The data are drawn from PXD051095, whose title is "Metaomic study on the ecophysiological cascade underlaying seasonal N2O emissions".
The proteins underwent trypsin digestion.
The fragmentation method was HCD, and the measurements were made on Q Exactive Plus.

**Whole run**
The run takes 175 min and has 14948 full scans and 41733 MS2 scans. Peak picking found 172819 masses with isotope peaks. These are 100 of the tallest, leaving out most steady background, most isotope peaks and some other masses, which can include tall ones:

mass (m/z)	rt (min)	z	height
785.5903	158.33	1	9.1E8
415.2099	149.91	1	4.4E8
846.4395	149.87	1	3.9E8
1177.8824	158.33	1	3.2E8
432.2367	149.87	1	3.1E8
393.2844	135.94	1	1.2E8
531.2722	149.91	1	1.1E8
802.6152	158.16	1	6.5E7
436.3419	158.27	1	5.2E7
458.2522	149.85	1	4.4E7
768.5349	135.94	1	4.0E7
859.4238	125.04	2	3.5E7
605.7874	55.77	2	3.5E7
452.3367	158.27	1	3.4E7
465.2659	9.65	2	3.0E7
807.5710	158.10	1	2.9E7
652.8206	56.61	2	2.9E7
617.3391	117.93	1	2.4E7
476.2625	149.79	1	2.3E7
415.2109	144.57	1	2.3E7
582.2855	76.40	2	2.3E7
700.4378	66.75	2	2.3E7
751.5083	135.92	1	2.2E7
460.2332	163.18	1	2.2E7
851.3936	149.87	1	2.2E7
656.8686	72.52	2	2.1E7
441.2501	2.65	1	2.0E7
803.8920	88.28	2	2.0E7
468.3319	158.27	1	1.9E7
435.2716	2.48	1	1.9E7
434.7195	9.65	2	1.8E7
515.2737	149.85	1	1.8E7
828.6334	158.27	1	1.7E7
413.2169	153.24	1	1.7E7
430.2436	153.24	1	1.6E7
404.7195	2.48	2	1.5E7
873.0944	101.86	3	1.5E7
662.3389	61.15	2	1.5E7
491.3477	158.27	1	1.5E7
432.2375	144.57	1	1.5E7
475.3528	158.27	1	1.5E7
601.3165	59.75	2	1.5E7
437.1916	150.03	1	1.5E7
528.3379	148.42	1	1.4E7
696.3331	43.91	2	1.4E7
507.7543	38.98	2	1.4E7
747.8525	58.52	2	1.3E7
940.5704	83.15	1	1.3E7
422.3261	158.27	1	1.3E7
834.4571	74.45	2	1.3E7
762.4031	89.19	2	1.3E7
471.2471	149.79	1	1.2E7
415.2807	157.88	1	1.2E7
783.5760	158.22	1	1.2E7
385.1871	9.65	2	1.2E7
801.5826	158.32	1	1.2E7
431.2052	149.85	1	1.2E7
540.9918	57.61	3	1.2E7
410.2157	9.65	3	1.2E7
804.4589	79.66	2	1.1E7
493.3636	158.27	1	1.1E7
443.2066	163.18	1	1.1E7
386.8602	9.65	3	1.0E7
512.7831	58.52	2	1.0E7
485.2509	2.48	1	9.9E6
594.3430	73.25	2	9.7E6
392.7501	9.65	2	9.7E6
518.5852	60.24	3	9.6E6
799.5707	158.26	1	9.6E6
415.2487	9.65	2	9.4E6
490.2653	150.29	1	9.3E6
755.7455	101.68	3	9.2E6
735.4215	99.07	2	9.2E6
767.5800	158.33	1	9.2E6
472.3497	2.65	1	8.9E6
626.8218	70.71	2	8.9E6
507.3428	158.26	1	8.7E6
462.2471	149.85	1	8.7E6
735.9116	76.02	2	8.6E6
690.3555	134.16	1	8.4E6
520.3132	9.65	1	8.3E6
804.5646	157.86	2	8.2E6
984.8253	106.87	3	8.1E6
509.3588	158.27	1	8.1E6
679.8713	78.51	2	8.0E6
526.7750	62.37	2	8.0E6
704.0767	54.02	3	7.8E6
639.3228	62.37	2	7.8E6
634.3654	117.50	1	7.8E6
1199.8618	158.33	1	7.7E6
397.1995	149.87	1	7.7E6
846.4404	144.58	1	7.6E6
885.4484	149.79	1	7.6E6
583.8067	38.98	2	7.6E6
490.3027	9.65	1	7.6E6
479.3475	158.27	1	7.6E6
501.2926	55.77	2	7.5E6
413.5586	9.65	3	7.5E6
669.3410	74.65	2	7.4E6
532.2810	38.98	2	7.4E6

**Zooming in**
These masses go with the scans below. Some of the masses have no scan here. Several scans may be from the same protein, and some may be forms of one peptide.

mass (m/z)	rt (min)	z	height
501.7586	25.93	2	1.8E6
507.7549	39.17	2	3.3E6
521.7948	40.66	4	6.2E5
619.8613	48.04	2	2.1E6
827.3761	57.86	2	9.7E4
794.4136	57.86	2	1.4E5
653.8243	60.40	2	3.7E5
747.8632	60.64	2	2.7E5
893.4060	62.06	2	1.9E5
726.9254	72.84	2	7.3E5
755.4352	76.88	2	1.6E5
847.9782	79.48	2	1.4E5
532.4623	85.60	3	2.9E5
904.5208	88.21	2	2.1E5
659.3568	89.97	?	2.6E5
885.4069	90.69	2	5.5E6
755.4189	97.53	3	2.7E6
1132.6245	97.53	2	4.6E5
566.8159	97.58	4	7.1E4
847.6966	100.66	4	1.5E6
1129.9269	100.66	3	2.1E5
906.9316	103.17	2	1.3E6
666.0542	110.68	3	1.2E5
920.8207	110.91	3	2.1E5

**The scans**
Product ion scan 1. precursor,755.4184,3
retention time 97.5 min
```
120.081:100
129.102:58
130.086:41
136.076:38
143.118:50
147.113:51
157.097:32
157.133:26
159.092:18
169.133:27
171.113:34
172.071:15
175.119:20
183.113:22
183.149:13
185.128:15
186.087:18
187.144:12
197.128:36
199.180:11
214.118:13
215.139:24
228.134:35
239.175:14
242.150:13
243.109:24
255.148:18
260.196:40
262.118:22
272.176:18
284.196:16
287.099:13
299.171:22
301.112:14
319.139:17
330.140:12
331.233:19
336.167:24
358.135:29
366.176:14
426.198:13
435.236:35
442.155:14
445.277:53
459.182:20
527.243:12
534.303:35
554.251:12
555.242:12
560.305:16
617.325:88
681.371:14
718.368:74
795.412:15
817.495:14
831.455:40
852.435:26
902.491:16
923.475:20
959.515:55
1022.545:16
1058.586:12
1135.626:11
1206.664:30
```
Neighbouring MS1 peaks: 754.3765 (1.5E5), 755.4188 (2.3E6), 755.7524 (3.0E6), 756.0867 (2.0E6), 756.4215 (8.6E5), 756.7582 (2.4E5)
Leading candidate: GLIPTHVVFNGAVGAITGDNALK [secure, 99%]
Ions assigned:
120.081 imm F
617.325 y6
718.368 y7
129.102 y1-H2O
959.515 y10
445.277 y4
147.113 y1
143.118 a2
130.086 y1-NH3
260.196 y2
831.455 y8
197.128 int IT-H2O
228.134 int GAV
435.236 int PTHV
534.303 int PTHVV
171.113 b2
157.097 int VG
1206.664 b12
358.135 int GDNA
157.133 int AI-CO
243.109 int NGA
215.139 int IT
336.167 int PTH
262.118 int FN
299.171 int NAL
331.233 y3
186.087 int NA
319.139 int FNG
902.491 y9
560.305 y5
284.196 b3
185.128 int AI
172.071 int NG
817.495 b8
301.112 int DNA
681.371 int PTHVVF
287.099 int GDN
242.150 int GAI
1058.586 y11
187.144 int IT-CO
1135.626 b11

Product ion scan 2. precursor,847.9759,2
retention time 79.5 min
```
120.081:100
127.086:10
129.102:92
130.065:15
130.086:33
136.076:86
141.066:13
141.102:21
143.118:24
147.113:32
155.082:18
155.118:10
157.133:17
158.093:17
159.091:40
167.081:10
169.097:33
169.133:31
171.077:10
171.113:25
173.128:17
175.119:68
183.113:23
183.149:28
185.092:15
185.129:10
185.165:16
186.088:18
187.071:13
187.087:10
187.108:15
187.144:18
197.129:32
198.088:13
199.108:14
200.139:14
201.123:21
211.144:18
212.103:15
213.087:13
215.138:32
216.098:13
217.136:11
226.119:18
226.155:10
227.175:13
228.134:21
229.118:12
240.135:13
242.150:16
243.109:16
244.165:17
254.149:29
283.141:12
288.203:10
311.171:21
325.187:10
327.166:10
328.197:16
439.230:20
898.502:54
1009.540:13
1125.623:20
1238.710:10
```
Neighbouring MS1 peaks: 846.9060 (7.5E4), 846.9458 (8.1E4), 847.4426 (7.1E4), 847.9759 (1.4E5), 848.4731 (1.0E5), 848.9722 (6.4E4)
Leading candidate: GGAGLTLVQPGEEVVLR [probable, 90%]
Ions assigned:
175.119 y1
898.502 y8
439.230 b6-H2O
1125.623 y10
186.088 b3
158.093 a3
243.109 b4
1009.540 y9-NH3
288.203 y2
1238.710 y11

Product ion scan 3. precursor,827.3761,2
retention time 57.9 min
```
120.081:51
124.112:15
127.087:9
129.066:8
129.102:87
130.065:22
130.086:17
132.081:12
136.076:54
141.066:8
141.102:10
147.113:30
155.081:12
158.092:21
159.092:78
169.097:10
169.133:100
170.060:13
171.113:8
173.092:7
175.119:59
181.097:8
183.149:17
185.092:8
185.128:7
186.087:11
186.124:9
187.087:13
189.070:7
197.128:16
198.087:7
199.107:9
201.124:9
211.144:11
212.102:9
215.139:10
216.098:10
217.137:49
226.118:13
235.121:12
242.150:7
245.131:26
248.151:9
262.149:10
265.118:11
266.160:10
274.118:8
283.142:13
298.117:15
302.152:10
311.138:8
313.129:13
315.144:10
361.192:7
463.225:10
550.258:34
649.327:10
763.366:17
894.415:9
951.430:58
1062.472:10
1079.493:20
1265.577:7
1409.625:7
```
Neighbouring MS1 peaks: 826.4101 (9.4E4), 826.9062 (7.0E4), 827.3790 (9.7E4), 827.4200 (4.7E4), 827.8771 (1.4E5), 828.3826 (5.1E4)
Leading candidate: LMGSWQGMNVSNSSR [secure, 99%]
Ions assigned:
159.092 imm W
175.119 y1
951.430 y9
217.137 a2
550.258 y5
245.131 b2
158.092 y1-NH3
1079.493 y10
763.366 y7
1062.472 y10-NH3
262.149 y2
649.327 y6
302.152 b3
463.225 y4
894.415 y8
1409.625 y13
1265.577 y11

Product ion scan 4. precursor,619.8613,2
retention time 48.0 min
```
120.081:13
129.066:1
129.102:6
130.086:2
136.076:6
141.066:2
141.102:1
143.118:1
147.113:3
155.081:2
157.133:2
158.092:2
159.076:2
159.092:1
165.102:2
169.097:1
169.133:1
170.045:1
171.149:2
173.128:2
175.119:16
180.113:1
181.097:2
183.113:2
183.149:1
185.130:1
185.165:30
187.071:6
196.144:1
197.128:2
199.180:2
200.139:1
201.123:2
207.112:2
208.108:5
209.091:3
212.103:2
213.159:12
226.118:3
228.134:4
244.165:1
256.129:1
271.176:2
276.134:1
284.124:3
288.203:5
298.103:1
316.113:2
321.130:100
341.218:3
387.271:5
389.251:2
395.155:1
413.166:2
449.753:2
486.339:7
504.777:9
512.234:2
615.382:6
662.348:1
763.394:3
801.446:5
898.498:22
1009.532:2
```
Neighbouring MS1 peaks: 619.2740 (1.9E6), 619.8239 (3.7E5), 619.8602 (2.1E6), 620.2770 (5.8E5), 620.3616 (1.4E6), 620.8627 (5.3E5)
Relative to scan 2, this peptide measures about 456.23 Da lighter. Shared peaks include that scan's y1, y2 and y8.
Leading candidate: LVQPGEEVVLR [secure, 99%]
Ions assigned:
185.165 a2
898.498 y8
175.119 y1
213.159 b2
504.777 y9-H2O++
486.339 y4
615.382 y5
801.446 y7
288.203 y2
387.271 y3
341.218 b3
284.124 int PGE
413.166 int PGEE
316.113 int GEE
1009.532 y9-NH3
158.092 y1-NH3
512.234 int PGEEV
271.176 y2-NH3
449.753 y8++
298.103 int GEE-H2O

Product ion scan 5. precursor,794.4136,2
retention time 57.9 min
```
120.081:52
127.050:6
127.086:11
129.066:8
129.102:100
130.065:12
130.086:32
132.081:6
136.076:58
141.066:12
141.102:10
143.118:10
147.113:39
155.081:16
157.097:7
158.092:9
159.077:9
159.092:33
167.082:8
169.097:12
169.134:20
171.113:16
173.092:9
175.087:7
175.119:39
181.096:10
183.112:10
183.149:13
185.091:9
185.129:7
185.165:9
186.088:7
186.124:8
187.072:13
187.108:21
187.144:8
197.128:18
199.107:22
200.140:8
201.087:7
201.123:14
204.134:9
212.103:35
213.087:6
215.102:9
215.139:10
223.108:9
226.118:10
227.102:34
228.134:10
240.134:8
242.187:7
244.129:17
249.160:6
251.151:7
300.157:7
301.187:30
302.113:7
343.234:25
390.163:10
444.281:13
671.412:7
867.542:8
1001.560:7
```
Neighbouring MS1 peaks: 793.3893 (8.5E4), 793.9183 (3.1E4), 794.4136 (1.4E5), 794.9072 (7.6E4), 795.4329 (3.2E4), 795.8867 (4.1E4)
Leading candidate: GNPEYWVAEIKPGK [uncertain, 40%]
Ions assigned:
129.102 y1-H2O
136.076 imm Y
147.113 y1
159.092 imm W
130.086 y1-NH3
301.187 y3
187.108 y2-NH3
390.163 int PEY
204.134 y2
186.124 y2-H2O
300.157 int VAE
671.412 y6

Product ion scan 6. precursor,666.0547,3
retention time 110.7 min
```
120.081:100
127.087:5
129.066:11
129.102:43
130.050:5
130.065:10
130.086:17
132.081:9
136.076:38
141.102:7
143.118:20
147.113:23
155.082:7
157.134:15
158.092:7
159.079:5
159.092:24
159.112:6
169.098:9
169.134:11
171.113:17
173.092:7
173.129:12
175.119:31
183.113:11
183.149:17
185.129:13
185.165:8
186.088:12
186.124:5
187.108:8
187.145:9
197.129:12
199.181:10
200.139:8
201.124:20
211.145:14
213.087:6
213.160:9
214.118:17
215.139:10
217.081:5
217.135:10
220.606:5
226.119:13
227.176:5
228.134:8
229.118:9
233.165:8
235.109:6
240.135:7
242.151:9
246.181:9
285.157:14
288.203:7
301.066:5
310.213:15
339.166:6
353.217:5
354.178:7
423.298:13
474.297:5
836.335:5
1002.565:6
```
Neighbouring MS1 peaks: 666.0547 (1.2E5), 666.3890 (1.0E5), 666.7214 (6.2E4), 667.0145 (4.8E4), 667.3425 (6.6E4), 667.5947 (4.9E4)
Leading candidate: VNALGIGAQGLGGLTTVLDVK [probable, 90%]
Ions assigned:
129.102 y1-H2O
147.113 y1
130.086 y1-NH3
214.118 b2
285.157 b3
246.181 y2
474.297 y4
186.124 a2

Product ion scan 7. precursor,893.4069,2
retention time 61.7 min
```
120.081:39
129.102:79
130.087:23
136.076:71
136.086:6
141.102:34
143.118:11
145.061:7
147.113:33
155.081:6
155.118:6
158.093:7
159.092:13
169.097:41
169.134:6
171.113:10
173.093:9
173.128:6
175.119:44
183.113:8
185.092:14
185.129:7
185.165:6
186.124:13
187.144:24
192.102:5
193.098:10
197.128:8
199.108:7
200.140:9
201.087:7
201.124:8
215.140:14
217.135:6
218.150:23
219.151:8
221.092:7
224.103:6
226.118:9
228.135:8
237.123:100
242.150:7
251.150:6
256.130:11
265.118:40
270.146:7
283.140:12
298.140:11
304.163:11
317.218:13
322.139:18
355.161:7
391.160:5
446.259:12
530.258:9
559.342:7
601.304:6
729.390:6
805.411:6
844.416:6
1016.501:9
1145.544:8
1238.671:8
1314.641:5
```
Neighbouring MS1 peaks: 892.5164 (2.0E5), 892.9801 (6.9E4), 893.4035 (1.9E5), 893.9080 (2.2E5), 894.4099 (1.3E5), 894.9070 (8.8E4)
Leading candidate: TYGSPAEGM[Oxidation]ADMLEVAK [probable, 95%]
Ions assigned:
237.123 a2
129.102 y1-H2O
136.076 imm Y
265.118 b2
147.113 y1
130.087 y1-NH3
218.150 y2
322.139 b3
317.218 y3
446.259 y4
256.130 int SPA
298.140 int PAE
200.140 y2-H2O
1016.501 y10-CH4SO
201.124 y2-NH3
1145.544 y11-CH4SO
355.161 int PAEG
559.342 y5
805.411 y7
391.160 b4-H2O

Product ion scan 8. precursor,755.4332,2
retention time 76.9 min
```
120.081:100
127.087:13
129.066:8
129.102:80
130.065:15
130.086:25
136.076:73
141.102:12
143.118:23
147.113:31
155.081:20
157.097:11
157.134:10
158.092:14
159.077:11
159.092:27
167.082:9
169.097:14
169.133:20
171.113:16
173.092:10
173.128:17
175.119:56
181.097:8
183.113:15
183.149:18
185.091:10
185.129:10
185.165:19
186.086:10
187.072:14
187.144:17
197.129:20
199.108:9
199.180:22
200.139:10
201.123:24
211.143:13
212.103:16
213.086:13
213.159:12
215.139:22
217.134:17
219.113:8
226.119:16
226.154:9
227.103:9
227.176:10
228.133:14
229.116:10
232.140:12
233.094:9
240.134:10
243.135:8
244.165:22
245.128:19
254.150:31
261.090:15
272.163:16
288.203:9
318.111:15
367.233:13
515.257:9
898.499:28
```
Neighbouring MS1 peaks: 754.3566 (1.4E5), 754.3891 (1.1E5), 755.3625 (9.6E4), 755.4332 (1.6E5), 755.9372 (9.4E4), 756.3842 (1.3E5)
Relative to scan 2, the neutral mass is about 185.09 Da lighter. The peaks in common include scan 2's y1, y2 and y8.
Leading candidate: GLTLVQPGEEVVLR [uncertain, 60%]
Ions assigned:
175.119 y1
254.150 b3-H2O
898.499 y8
143.118 a2
244.165 a3
272.163 b3
171.113 b2
158.092 y1-NH3
367.233 b4-H2O
288.203 y2

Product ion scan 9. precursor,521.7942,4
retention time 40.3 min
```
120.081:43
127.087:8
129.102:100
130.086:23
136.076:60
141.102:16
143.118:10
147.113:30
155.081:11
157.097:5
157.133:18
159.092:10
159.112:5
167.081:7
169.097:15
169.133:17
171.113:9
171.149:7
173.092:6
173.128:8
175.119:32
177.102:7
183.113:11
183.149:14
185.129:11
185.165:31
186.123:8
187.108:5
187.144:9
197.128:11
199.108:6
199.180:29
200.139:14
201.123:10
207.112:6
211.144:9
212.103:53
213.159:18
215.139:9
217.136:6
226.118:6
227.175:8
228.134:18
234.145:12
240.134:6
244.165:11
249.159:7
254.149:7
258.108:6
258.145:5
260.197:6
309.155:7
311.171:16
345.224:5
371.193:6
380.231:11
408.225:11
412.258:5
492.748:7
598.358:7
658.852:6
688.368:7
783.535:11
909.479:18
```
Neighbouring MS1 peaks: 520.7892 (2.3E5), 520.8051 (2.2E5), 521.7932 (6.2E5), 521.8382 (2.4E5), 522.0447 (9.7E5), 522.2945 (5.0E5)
Leading candidate: VKQELVAPPNVPVHDQVSK [probable, 90%]
Ions assigned:
129.102 y1-H2O
147.113 y1
130.086 y1-NH3
909.479 y8
234.145 y2
211.144 b2-NH3
598.358 b5
658.852 y12++

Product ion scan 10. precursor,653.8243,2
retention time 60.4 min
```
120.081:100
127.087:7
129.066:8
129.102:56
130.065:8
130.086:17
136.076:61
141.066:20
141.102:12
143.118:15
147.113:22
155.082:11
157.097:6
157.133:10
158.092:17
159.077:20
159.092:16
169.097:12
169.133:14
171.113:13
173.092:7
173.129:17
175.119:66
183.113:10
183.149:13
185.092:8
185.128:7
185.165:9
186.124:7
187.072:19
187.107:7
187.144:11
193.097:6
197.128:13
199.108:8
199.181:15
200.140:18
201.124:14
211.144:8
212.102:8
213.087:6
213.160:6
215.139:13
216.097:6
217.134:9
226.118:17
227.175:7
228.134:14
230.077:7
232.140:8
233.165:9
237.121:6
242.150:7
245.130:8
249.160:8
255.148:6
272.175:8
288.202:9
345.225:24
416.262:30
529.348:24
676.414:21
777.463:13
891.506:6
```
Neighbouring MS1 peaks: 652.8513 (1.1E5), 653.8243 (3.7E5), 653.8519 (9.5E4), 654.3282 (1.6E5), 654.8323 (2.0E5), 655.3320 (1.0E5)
Leading candidate: GEDNNTFLAGIR [secure, 99%]
Ions assigned:
120.081 imm F
175.119 y1
416.262 y4
345.225 y3
529.348 y5
676.414 y6
159.077 a2
187.072 b2
158.092 y1-NH3
777.463 y7
288.202 y2
242.150 int LAG
891.506 y8

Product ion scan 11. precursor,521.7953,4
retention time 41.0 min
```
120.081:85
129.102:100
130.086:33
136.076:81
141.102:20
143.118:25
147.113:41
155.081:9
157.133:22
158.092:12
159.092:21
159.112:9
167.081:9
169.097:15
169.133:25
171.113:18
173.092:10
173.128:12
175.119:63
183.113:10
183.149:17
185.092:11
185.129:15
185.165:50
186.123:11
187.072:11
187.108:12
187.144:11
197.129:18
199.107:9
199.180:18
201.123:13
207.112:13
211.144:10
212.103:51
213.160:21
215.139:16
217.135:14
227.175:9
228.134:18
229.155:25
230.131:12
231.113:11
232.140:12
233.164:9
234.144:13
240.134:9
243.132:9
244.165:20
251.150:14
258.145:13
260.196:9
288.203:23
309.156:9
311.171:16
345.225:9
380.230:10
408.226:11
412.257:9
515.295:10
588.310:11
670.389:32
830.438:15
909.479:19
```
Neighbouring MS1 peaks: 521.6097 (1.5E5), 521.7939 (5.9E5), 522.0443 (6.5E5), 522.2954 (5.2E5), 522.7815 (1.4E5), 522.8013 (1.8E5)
The same precursor as scan 9. Recurring here: scan 9's y1, y2 and y8.
Leading candidate: VKQELVAPPNVPVHDQVSK [uncertain, 60%]
Ions assigned:
129.102 y1-H2O
147.113 y1
130.086 y1-NH3
909.479 y8
234.144 y2
211.144 b2-NH3

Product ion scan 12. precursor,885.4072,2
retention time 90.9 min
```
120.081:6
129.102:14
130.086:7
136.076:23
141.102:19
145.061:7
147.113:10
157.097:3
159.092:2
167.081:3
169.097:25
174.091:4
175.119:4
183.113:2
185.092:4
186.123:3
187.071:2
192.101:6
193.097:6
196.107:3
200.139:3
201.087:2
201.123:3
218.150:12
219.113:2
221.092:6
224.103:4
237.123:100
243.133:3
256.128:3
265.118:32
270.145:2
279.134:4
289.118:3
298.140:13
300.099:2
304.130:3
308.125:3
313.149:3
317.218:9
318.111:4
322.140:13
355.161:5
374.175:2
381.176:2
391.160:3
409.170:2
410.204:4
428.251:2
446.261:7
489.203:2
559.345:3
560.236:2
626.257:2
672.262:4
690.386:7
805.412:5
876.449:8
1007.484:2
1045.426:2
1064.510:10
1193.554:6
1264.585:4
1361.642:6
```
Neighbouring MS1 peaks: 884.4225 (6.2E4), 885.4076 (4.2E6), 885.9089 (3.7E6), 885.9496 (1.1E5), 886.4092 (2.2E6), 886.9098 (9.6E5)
Relative to scan 7, the neutral mass is about 16.00 Da lighter. Shared peaks include scan 7's b2, b3, y1, y2, y3, y4, y5 and y7.
Leading candidate: TYGSPAEGMADMLEVAK [secure, 99%]
Ions assigned:
237.123 a2
265.118 b2
169.097 int PA
136.076 imm Y
141.102 int PA-CO
129.102 y1-H2O
298.140 int PAE
322.140 b3
218.150 y2
147.113 y1
1064.510 y10
317.218 y3
876.449 y8
130.086 y1-NH3
690.386 y6
446.261 y4
145.061 int GS
1193.554 y11
193.097 int YG-CO
1361.642 y13
221.092 int YG
355.161 int PAEG
805.412 y7
1264.585 y12
185.092 int SP
318.111 int EGM
391.160 b4-H2O
200.139 y2-H2O
157.097 int SP-CO
243.133 int LE
559.345 y5
304.130 b3-H2O
256.128 int SPA
308.125 int YGS
313.149 int GSPA
167.081 int SP-H2O
201.123 y2-NH3
374.175 int MLE
428.251 y4-H2O
187.071 int EG
409.170 b4
201.087 int AE
381.176 a4
300.099 int EGM-H2O
489.203 int DMLE
1007.484 y9

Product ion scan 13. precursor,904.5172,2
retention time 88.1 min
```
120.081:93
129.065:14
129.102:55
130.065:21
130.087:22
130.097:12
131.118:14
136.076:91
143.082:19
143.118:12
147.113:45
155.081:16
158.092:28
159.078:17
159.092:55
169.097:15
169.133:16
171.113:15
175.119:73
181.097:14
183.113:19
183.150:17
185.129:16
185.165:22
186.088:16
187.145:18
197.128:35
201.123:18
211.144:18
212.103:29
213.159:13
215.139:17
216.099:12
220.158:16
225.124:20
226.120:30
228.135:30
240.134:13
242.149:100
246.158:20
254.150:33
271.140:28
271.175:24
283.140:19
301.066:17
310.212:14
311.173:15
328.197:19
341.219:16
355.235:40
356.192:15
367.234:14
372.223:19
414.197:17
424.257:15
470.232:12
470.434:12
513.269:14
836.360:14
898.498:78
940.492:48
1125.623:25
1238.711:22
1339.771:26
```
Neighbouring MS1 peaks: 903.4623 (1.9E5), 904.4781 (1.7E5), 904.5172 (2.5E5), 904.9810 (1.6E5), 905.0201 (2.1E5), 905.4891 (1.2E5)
Compared with scan 2, this peptide measures about 113.08 Da heavier. Shared peaks include that scan's y1, y8, y10 and y11. Shifted by that mass: scan 2's b4 to 356.192 (b5 here).
Leading candidate: LGGAGLTLVQPGEEVVLR [probable, 90%]
Ions assigned:
242.149 int AGL
898.498 y8
175.119 y1
228.135 b3
158.092 y1-NH3
1339.771 y12
1125.623 y10
271.175 y2-NH3
1238.711 y11
283.140 int QPG
328.197 a5
341.219 int LVQ
186.088 int GGA
171.113 b2
356.192 b5
143.118 a2

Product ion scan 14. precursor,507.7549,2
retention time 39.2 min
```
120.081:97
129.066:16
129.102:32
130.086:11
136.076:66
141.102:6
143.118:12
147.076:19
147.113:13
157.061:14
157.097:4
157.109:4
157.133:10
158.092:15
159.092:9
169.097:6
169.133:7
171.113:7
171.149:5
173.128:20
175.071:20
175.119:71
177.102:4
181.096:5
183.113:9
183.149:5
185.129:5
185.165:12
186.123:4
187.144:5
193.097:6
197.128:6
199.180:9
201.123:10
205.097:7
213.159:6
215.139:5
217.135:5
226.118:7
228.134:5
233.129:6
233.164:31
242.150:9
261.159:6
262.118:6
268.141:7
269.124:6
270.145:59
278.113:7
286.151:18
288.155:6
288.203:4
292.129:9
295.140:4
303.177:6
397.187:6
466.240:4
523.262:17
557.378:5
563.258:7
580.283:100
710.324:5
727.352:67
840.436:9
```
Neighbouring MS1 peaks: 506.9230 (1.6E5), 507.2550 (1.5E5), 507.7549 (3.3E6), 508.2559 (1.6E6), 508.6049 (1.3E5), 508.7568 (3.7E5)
Leading candidate: SSLFGGYQR [secure, 99%]
Ions assigned:
580.283 y5
120.081 imm F
175.119 y1
727.352 y6
136.076 imm Y
270.145 b3-H2O
233.164 int LF-CO
173.128 int SL-CO
175.071 b2
147.076 a2
286.151 y2-NH3
523.262 y4
158.092 y1-NH3
157.061 b2-H2O
201.123 int SL
840.436 y7
292.129 int YQ
183.113 int SL-H2O
563.258 y5-NH3
278.113 int GGY
205.097 int FG
303.177 y2
262.118 int FGG
288.155 b3
261.159 int LF
710.324 y6-NH3
177.102 int FG-CO
157.109 y1-H2O
466.240 y3

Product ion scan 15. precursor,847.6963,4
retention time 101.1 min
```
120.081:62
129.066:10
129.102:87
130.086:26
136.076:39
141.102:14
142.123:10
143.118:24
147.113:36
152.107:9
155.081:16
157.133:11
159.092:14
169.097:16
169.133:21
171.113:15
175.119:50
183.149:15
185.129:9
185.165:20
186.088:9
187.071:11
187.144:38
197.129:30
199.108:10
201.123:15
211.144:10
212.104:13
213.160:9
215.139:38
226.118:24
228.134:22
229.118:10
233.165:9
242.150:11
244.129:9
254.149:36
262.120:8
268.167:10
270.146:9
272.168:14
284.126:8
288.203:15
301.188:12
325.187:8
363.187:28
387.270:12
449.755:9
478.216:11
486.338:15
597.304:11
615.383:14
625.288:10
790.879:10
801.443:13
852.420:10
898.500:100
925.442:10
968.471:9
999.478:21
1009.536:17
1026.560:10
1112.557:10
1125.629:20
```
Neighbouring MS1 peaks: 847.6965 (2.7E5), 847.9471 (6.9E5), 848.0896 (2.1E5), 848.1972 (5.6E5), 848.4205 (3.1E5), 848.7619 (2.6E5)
Compared with scan 13, this peptide measures about 1579.74 Da heavier. Recurring here: scan 13's y1, y8 and y10.
Leading candidate: SSTLAHNVDFHAATGALGGAGLTLVQPGEEVVLR [probable, 90%]
Ions assigned:
898.500 y8
120.081 imm F
175.119 y1
226.118 int AAT-H2O
228.134 int LGG
1125.629 y10
1009.536 y9-NH3
288.203 y2
486.338 y4
615.383 y5
801.443 y7
387.270 y3
597.304 b6
242.150 int GAL
790.879 b16++
1026.560 y9
925.442 b9
244.129 int AAT
449.755 y8++
186.088 int GGA
968.471 b21++
325.187 int VQP
284.126 int PGE

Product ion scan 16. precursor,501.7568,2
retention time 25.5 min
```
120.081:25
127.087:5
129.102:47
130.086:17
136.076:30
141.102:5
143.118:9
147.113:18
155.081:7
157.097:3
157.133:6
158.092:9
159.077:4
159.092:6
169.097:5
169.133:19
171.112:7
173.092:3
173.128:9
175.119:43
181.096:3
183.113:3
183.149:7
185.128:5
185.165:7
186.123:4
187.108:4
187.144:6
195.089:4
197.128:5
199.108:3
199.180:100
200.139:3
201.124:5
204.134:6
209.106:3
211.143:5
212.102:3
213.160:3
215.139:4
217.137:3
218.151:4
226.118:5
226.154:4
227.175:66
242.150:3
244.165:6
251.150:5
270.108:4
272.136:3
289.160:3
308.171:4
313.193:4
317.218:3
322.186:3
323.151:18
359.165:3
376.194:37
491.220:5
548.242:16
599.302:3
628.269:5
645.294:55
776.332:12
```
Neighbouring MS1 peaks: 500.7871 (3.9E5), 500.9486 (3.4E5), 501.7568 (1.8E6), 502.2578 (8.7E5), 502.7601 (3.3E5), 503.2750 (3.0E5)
Leading candidate: ILMPGDSNR [secure, 99%]
Ions assigned:
199.180 a2
227.175 b2
645.294 y6
175.119 y1
376.194 y3
323.151 y6++
548.242 y5
776.332 y7
158.092 y1-NH3
155.081 int PG
127.087 int PG-CO
491.220 y4
628.269 y6-NH3
270.108 int PGD
359.165 y3-NH3
289.160 y2
272.136 y2-NH3

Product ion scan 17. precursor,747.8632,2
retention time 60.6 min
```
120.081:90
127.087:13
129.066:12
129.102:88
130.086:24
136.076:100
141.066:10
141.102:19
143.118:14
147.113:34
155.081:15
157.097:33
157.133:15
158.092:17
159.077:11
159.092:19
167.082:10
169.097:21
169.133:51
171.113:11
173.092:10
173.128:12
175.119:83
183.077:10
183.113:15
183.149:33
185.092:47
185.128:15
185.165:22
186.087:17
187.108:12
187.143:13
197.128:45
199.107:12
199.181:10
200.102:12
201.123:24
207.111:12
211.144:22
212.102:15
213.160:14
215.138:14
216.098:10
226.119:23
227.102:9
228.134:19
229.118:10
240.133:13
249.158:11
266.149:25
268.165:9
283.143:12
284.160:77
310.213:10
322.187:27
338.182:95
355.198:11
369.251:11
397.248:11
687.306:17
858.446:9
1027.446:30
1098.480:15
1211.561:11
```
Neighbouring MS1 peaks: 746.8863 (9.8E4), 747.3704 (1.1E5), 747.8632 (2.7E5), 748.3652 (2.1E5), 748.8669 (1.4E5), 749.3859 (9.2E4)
Leading candidate: SPVIAPQDSFDYR [secure, 99%]
Ions assigned:
136.076 imm Y
338.182 y2
120.081 imm F
175.119 y1
284.160 b3
169.133 int PV-CO
185.092 b2
197.128 int PV
157.097 a2
1027.446 y8
266.149 b3-H2O
226.119 int PQ
185.165 int VI-CO
169.097 int AP
141.102 int AP-CO
687.306 y5
158.092 y1-NH3
185.128 int IA
157.133 int IA-CO
1098.480 y9
213.160 int VI
369.251 a4
397.248 b4
1211.561 y10
310.213 int PVI
167.082 b2-H2O

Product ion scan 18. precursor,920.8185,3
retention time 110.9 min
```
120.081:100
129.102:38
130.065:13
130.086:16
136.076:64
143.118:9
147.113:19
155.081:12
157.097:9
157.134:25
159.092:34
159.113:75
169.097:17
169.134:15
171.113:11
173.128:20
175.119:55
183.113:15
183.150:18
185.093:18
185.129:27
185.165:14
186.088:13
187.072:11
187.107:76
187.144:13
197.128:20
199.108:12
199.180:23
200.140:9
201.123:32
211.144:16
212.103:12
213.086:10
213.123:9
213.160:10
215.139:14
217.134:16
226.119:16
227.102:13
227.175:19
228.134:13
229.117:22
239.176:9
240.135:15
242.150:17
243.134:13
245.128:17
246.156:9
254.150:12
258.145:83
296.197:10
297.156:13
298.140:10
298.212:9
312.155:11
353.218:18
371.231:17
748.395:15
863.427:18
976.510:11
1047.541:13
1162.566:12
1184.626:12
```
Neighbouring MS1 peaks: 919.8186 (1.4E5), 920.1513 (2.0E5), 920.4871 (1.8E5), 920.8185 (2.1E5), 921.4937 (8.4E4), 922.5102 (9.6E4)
Leading candidate: SVALLQFTPSHGMLIDAIDNSSLTAR picked at isotope +3 [probable, 90%]
Ions assigned:
120.081 imm F
258.145 b3
187.107 b2
159.113 a2
175.119 y1
353.218 b4-H2O
863.427 y8
371.231 b4
169.097 b2-H2O
240.135 b3-H2O
748.395 y7
1047.541 y10
1162.566 y11
976.510 y9
298.212 int ALL
246.156 y2

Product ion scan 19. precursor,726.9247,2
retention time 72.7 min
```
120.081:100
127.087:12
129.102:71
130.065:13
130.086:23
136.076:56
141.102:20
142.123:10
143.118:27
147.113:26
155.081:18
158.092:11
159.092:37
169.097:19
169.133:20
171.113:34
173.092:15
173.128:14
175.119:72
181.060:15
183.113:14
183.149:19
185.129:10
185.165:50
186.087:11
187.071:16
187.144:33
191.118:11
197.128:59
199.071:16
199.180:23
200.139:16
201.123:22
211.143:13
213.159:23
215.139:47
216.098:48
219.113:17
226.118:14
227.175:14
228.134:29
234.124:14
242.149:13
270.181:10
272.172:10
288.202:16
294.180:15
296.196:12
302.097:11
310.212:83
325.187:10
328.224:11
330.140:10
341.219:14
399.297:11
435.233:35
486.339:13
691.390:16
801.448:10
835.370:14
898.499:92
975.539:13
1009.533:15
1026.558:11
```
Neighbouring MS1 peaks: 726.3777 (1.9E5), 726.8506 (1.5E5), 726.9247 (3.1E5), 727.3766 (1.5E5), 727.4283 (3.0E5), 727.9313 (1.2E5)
Relative to scan 4, the neutral mass is about 214.13 Da heavier. The peaks in common include that scan's y1, y2, y4, y7 and y8.
Leading candidate: LTLVQPGEEVVLR [secure, 99%]
Ions assigned:
898.499 y8
310.212 b3-H2O
175.119 y1
197.128 b2-H2O
215.139 b2
187.144 a2
288.202 y2
1009.533 y9-NH3
341.219 int LVQ
486.339 y4
1026.558 y9
158.092 y1-NH3
328.224 b3
801.448 y7
325.187 int VQP

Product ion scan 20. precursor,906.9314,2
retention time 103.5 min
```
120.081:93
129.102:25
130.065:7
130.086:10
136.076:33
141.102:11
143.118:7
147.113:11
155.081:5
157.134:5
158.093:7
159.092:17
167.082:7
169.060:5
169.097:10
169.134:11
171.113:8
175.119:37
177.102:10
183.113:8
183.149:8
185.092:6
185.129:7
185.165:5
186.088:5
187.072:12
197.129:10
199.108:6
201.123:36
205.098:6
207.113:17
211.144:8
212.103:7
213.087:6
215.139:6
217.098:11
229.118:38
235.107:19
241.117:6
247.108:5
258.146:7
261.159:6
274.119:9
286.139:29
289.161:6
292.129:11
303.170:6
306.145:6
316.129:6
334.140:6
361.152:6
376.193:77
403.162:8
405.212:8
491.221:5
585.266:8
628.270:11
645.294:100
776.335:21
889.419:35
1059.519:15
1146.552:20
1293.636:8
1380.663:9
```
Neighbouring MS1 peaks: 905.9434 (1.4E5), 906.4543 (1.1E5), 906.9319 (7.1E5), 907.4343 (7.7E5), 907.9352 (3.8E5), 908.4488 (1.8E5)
Compared with scan 16, this peptide measures about 810.35 Da heavier. Recurring here: that scan's y1, y2, y3, y4 and y6.
Leading candidate: VEGFSFAGILM[Oxidation]PGDSNR [secure, 99%]
Ions assigned:
645.294 y6
120.081 imm F
376.193 y3
229.118 b2
175.119 y1
201.123 a2
286.139 b3
1146.552 y11
235.107 int FS
207.113 int FS-CO
187.072 int EG
217.098 int FS-H2O
628.270 y6-NH3
292.129 int GFS
177.102 int GF-CO
1380.663 y13
274.119 int GFS-H2O
1293.636 y12
171.113 int GI
158.093 y1-NH3
143.118 int GI-CO
258.146 a3
289.161 y2
334.140 int EGF
316.129 int EGF-H2O
306.145 int SFA
205.098 int GF
491.221 y4
155.081 int PG
169.060 int EG-H2O

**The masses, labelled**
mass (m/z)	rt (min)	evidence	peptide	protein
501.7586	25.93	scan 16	ILMPGDSNR	Outer membrane protein (Porin) (A0A1H5RK72)
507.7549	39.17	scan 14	SSLFGGYQR	Outer membrane protein (Porin) (A0A1H5RK72)
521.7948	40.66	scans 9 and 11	VKQELVAPPNVPVHDQVSK	a variant or close relative of Copper-containing nitrite reductase (A0A1H9F0A7)
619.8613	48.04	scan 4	LVQPGEEVVLR	Copper-containing nitrite reductase (A0A1H9F0A7)
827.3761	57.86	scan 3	LMGSWQGMNVSNSSR	Outer membrane porin protein (A0A080LY06)
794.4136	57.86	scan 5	GNPEYWVAEIKPGK (only a guess)	rplP, if the peptide is right
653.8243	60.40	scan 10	GEDNNTFLAGIR	Outer membrane porin protein (A0A080LY06)
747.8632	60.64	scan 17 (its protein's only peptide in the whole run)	SPVIAPQDSFDYR	Flagellar motor protein MotB (A0ABX1U095) (rests on one peptide)
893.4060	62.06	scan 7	TYGSPAEGM[Oxidation]ADMLEVAK	a variant or close relative of Copper-containing nitrite reductase (A0A1H9F0A7)
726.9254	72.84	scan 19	LTLVQPGEEVVLR	Copper-containing nitrite reductase (A0A1H9F0A7)
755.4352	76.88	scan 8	GLTLVQPGEEVVLR (uncertain)	Copper-containing nitrite reductase (A0A1H9F0A7), if the peptide is right
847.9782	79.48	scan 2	GGAGLTLVQPGEEVVLR	Copper-containing nitrite reductase (A0A1H9F0A7)
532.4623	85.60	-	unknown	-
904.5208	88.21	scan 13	LGGAGLTLVQPGEEVVLR	Copper-containing nitrite reductase (A0A1H9F0A7)
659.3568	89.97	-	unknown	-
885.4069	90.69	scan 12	TYGSPAEGMADMLEVAK	a variant or close relative of Copper-containing nitrite reductase (A0A1H9F0A7)
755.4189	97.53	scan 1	GLIPTHVVFNGAVGAITGDNALK	Copper-containing nitrite reductase (A0A1H9F0A7)
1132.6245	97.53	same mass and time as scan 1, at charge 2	GLIPTHVVFNGAVGAITGDNALK	Copper-containing nitrite reductase (A0A1H9F0A7)
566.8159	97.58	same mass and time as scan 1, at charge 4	GLIPTHVVFNGAVGAITGDNALK	Copper-containing nitrite reductase (A0A1H9F0A7)
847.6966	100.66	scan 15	SSTLAHNVDFHAATGALGGAGLTLVQPGEEVVLR	Copper-containing nitrite reductase (A0A1H9F0A7)
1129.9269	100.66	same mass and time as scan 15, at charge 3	SSTLAHNVDFHAATGALGGAGLTLVQPGEEVVLR	Copper-containing nitrite reductase (A0A1H9F0A7)
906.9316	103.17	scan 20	VEGFSFAGILM[Oxidation]PGDSNR	Outer membrane protein (Porin) (A0A1H5RK72)
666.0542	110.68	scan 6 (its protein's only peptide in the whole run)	VNALGIGAQGLGGLTTVLDVK	Fumarate hydratase class I (A0A6A7RPX5) (rests on one peptide)
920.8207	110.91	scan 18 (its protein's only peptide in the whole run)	SVALLQFTPSHGMLIDAIDNSSLTAR picked at isotope +3	a variant or close relative of Flagellar motor protein MotB (A0ABX1U095) (rests on one peptide)

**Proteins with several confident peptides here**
- Scans 1, 2, 4, 7, 9, 12, 13, 15 and 19: 8 peptides of Copper-containing nitrite reductase (SAMN05421510_10377, A0A1H9F0A7, Nitrosomonas ureae) or of its close relatives. Scans 8 and 11 may belong here too.
- Scans 3 and 10: 2 peptides of Outer membrane porin protein (AW09_001166, A0A080LY06, Candidatus Accumulibacter). These scans cover residues 247-261 and 359-370 of its 373 residues.
- Scans 14, 16 and 20: 3 peptides of Outer membrane protein (Porin) (SAMN05216334_10127, A0A1H5RK72, Nitrosomonas ureae). These scans cover residues 230-246 and 430-438 of its 463 residues.
- Scans 17 and 18: 2 peptides of Flagellar motor protein MotB (E4Q23_15855, A0ABX1U095, Candidatus Accumulibacter) or of its close relatives.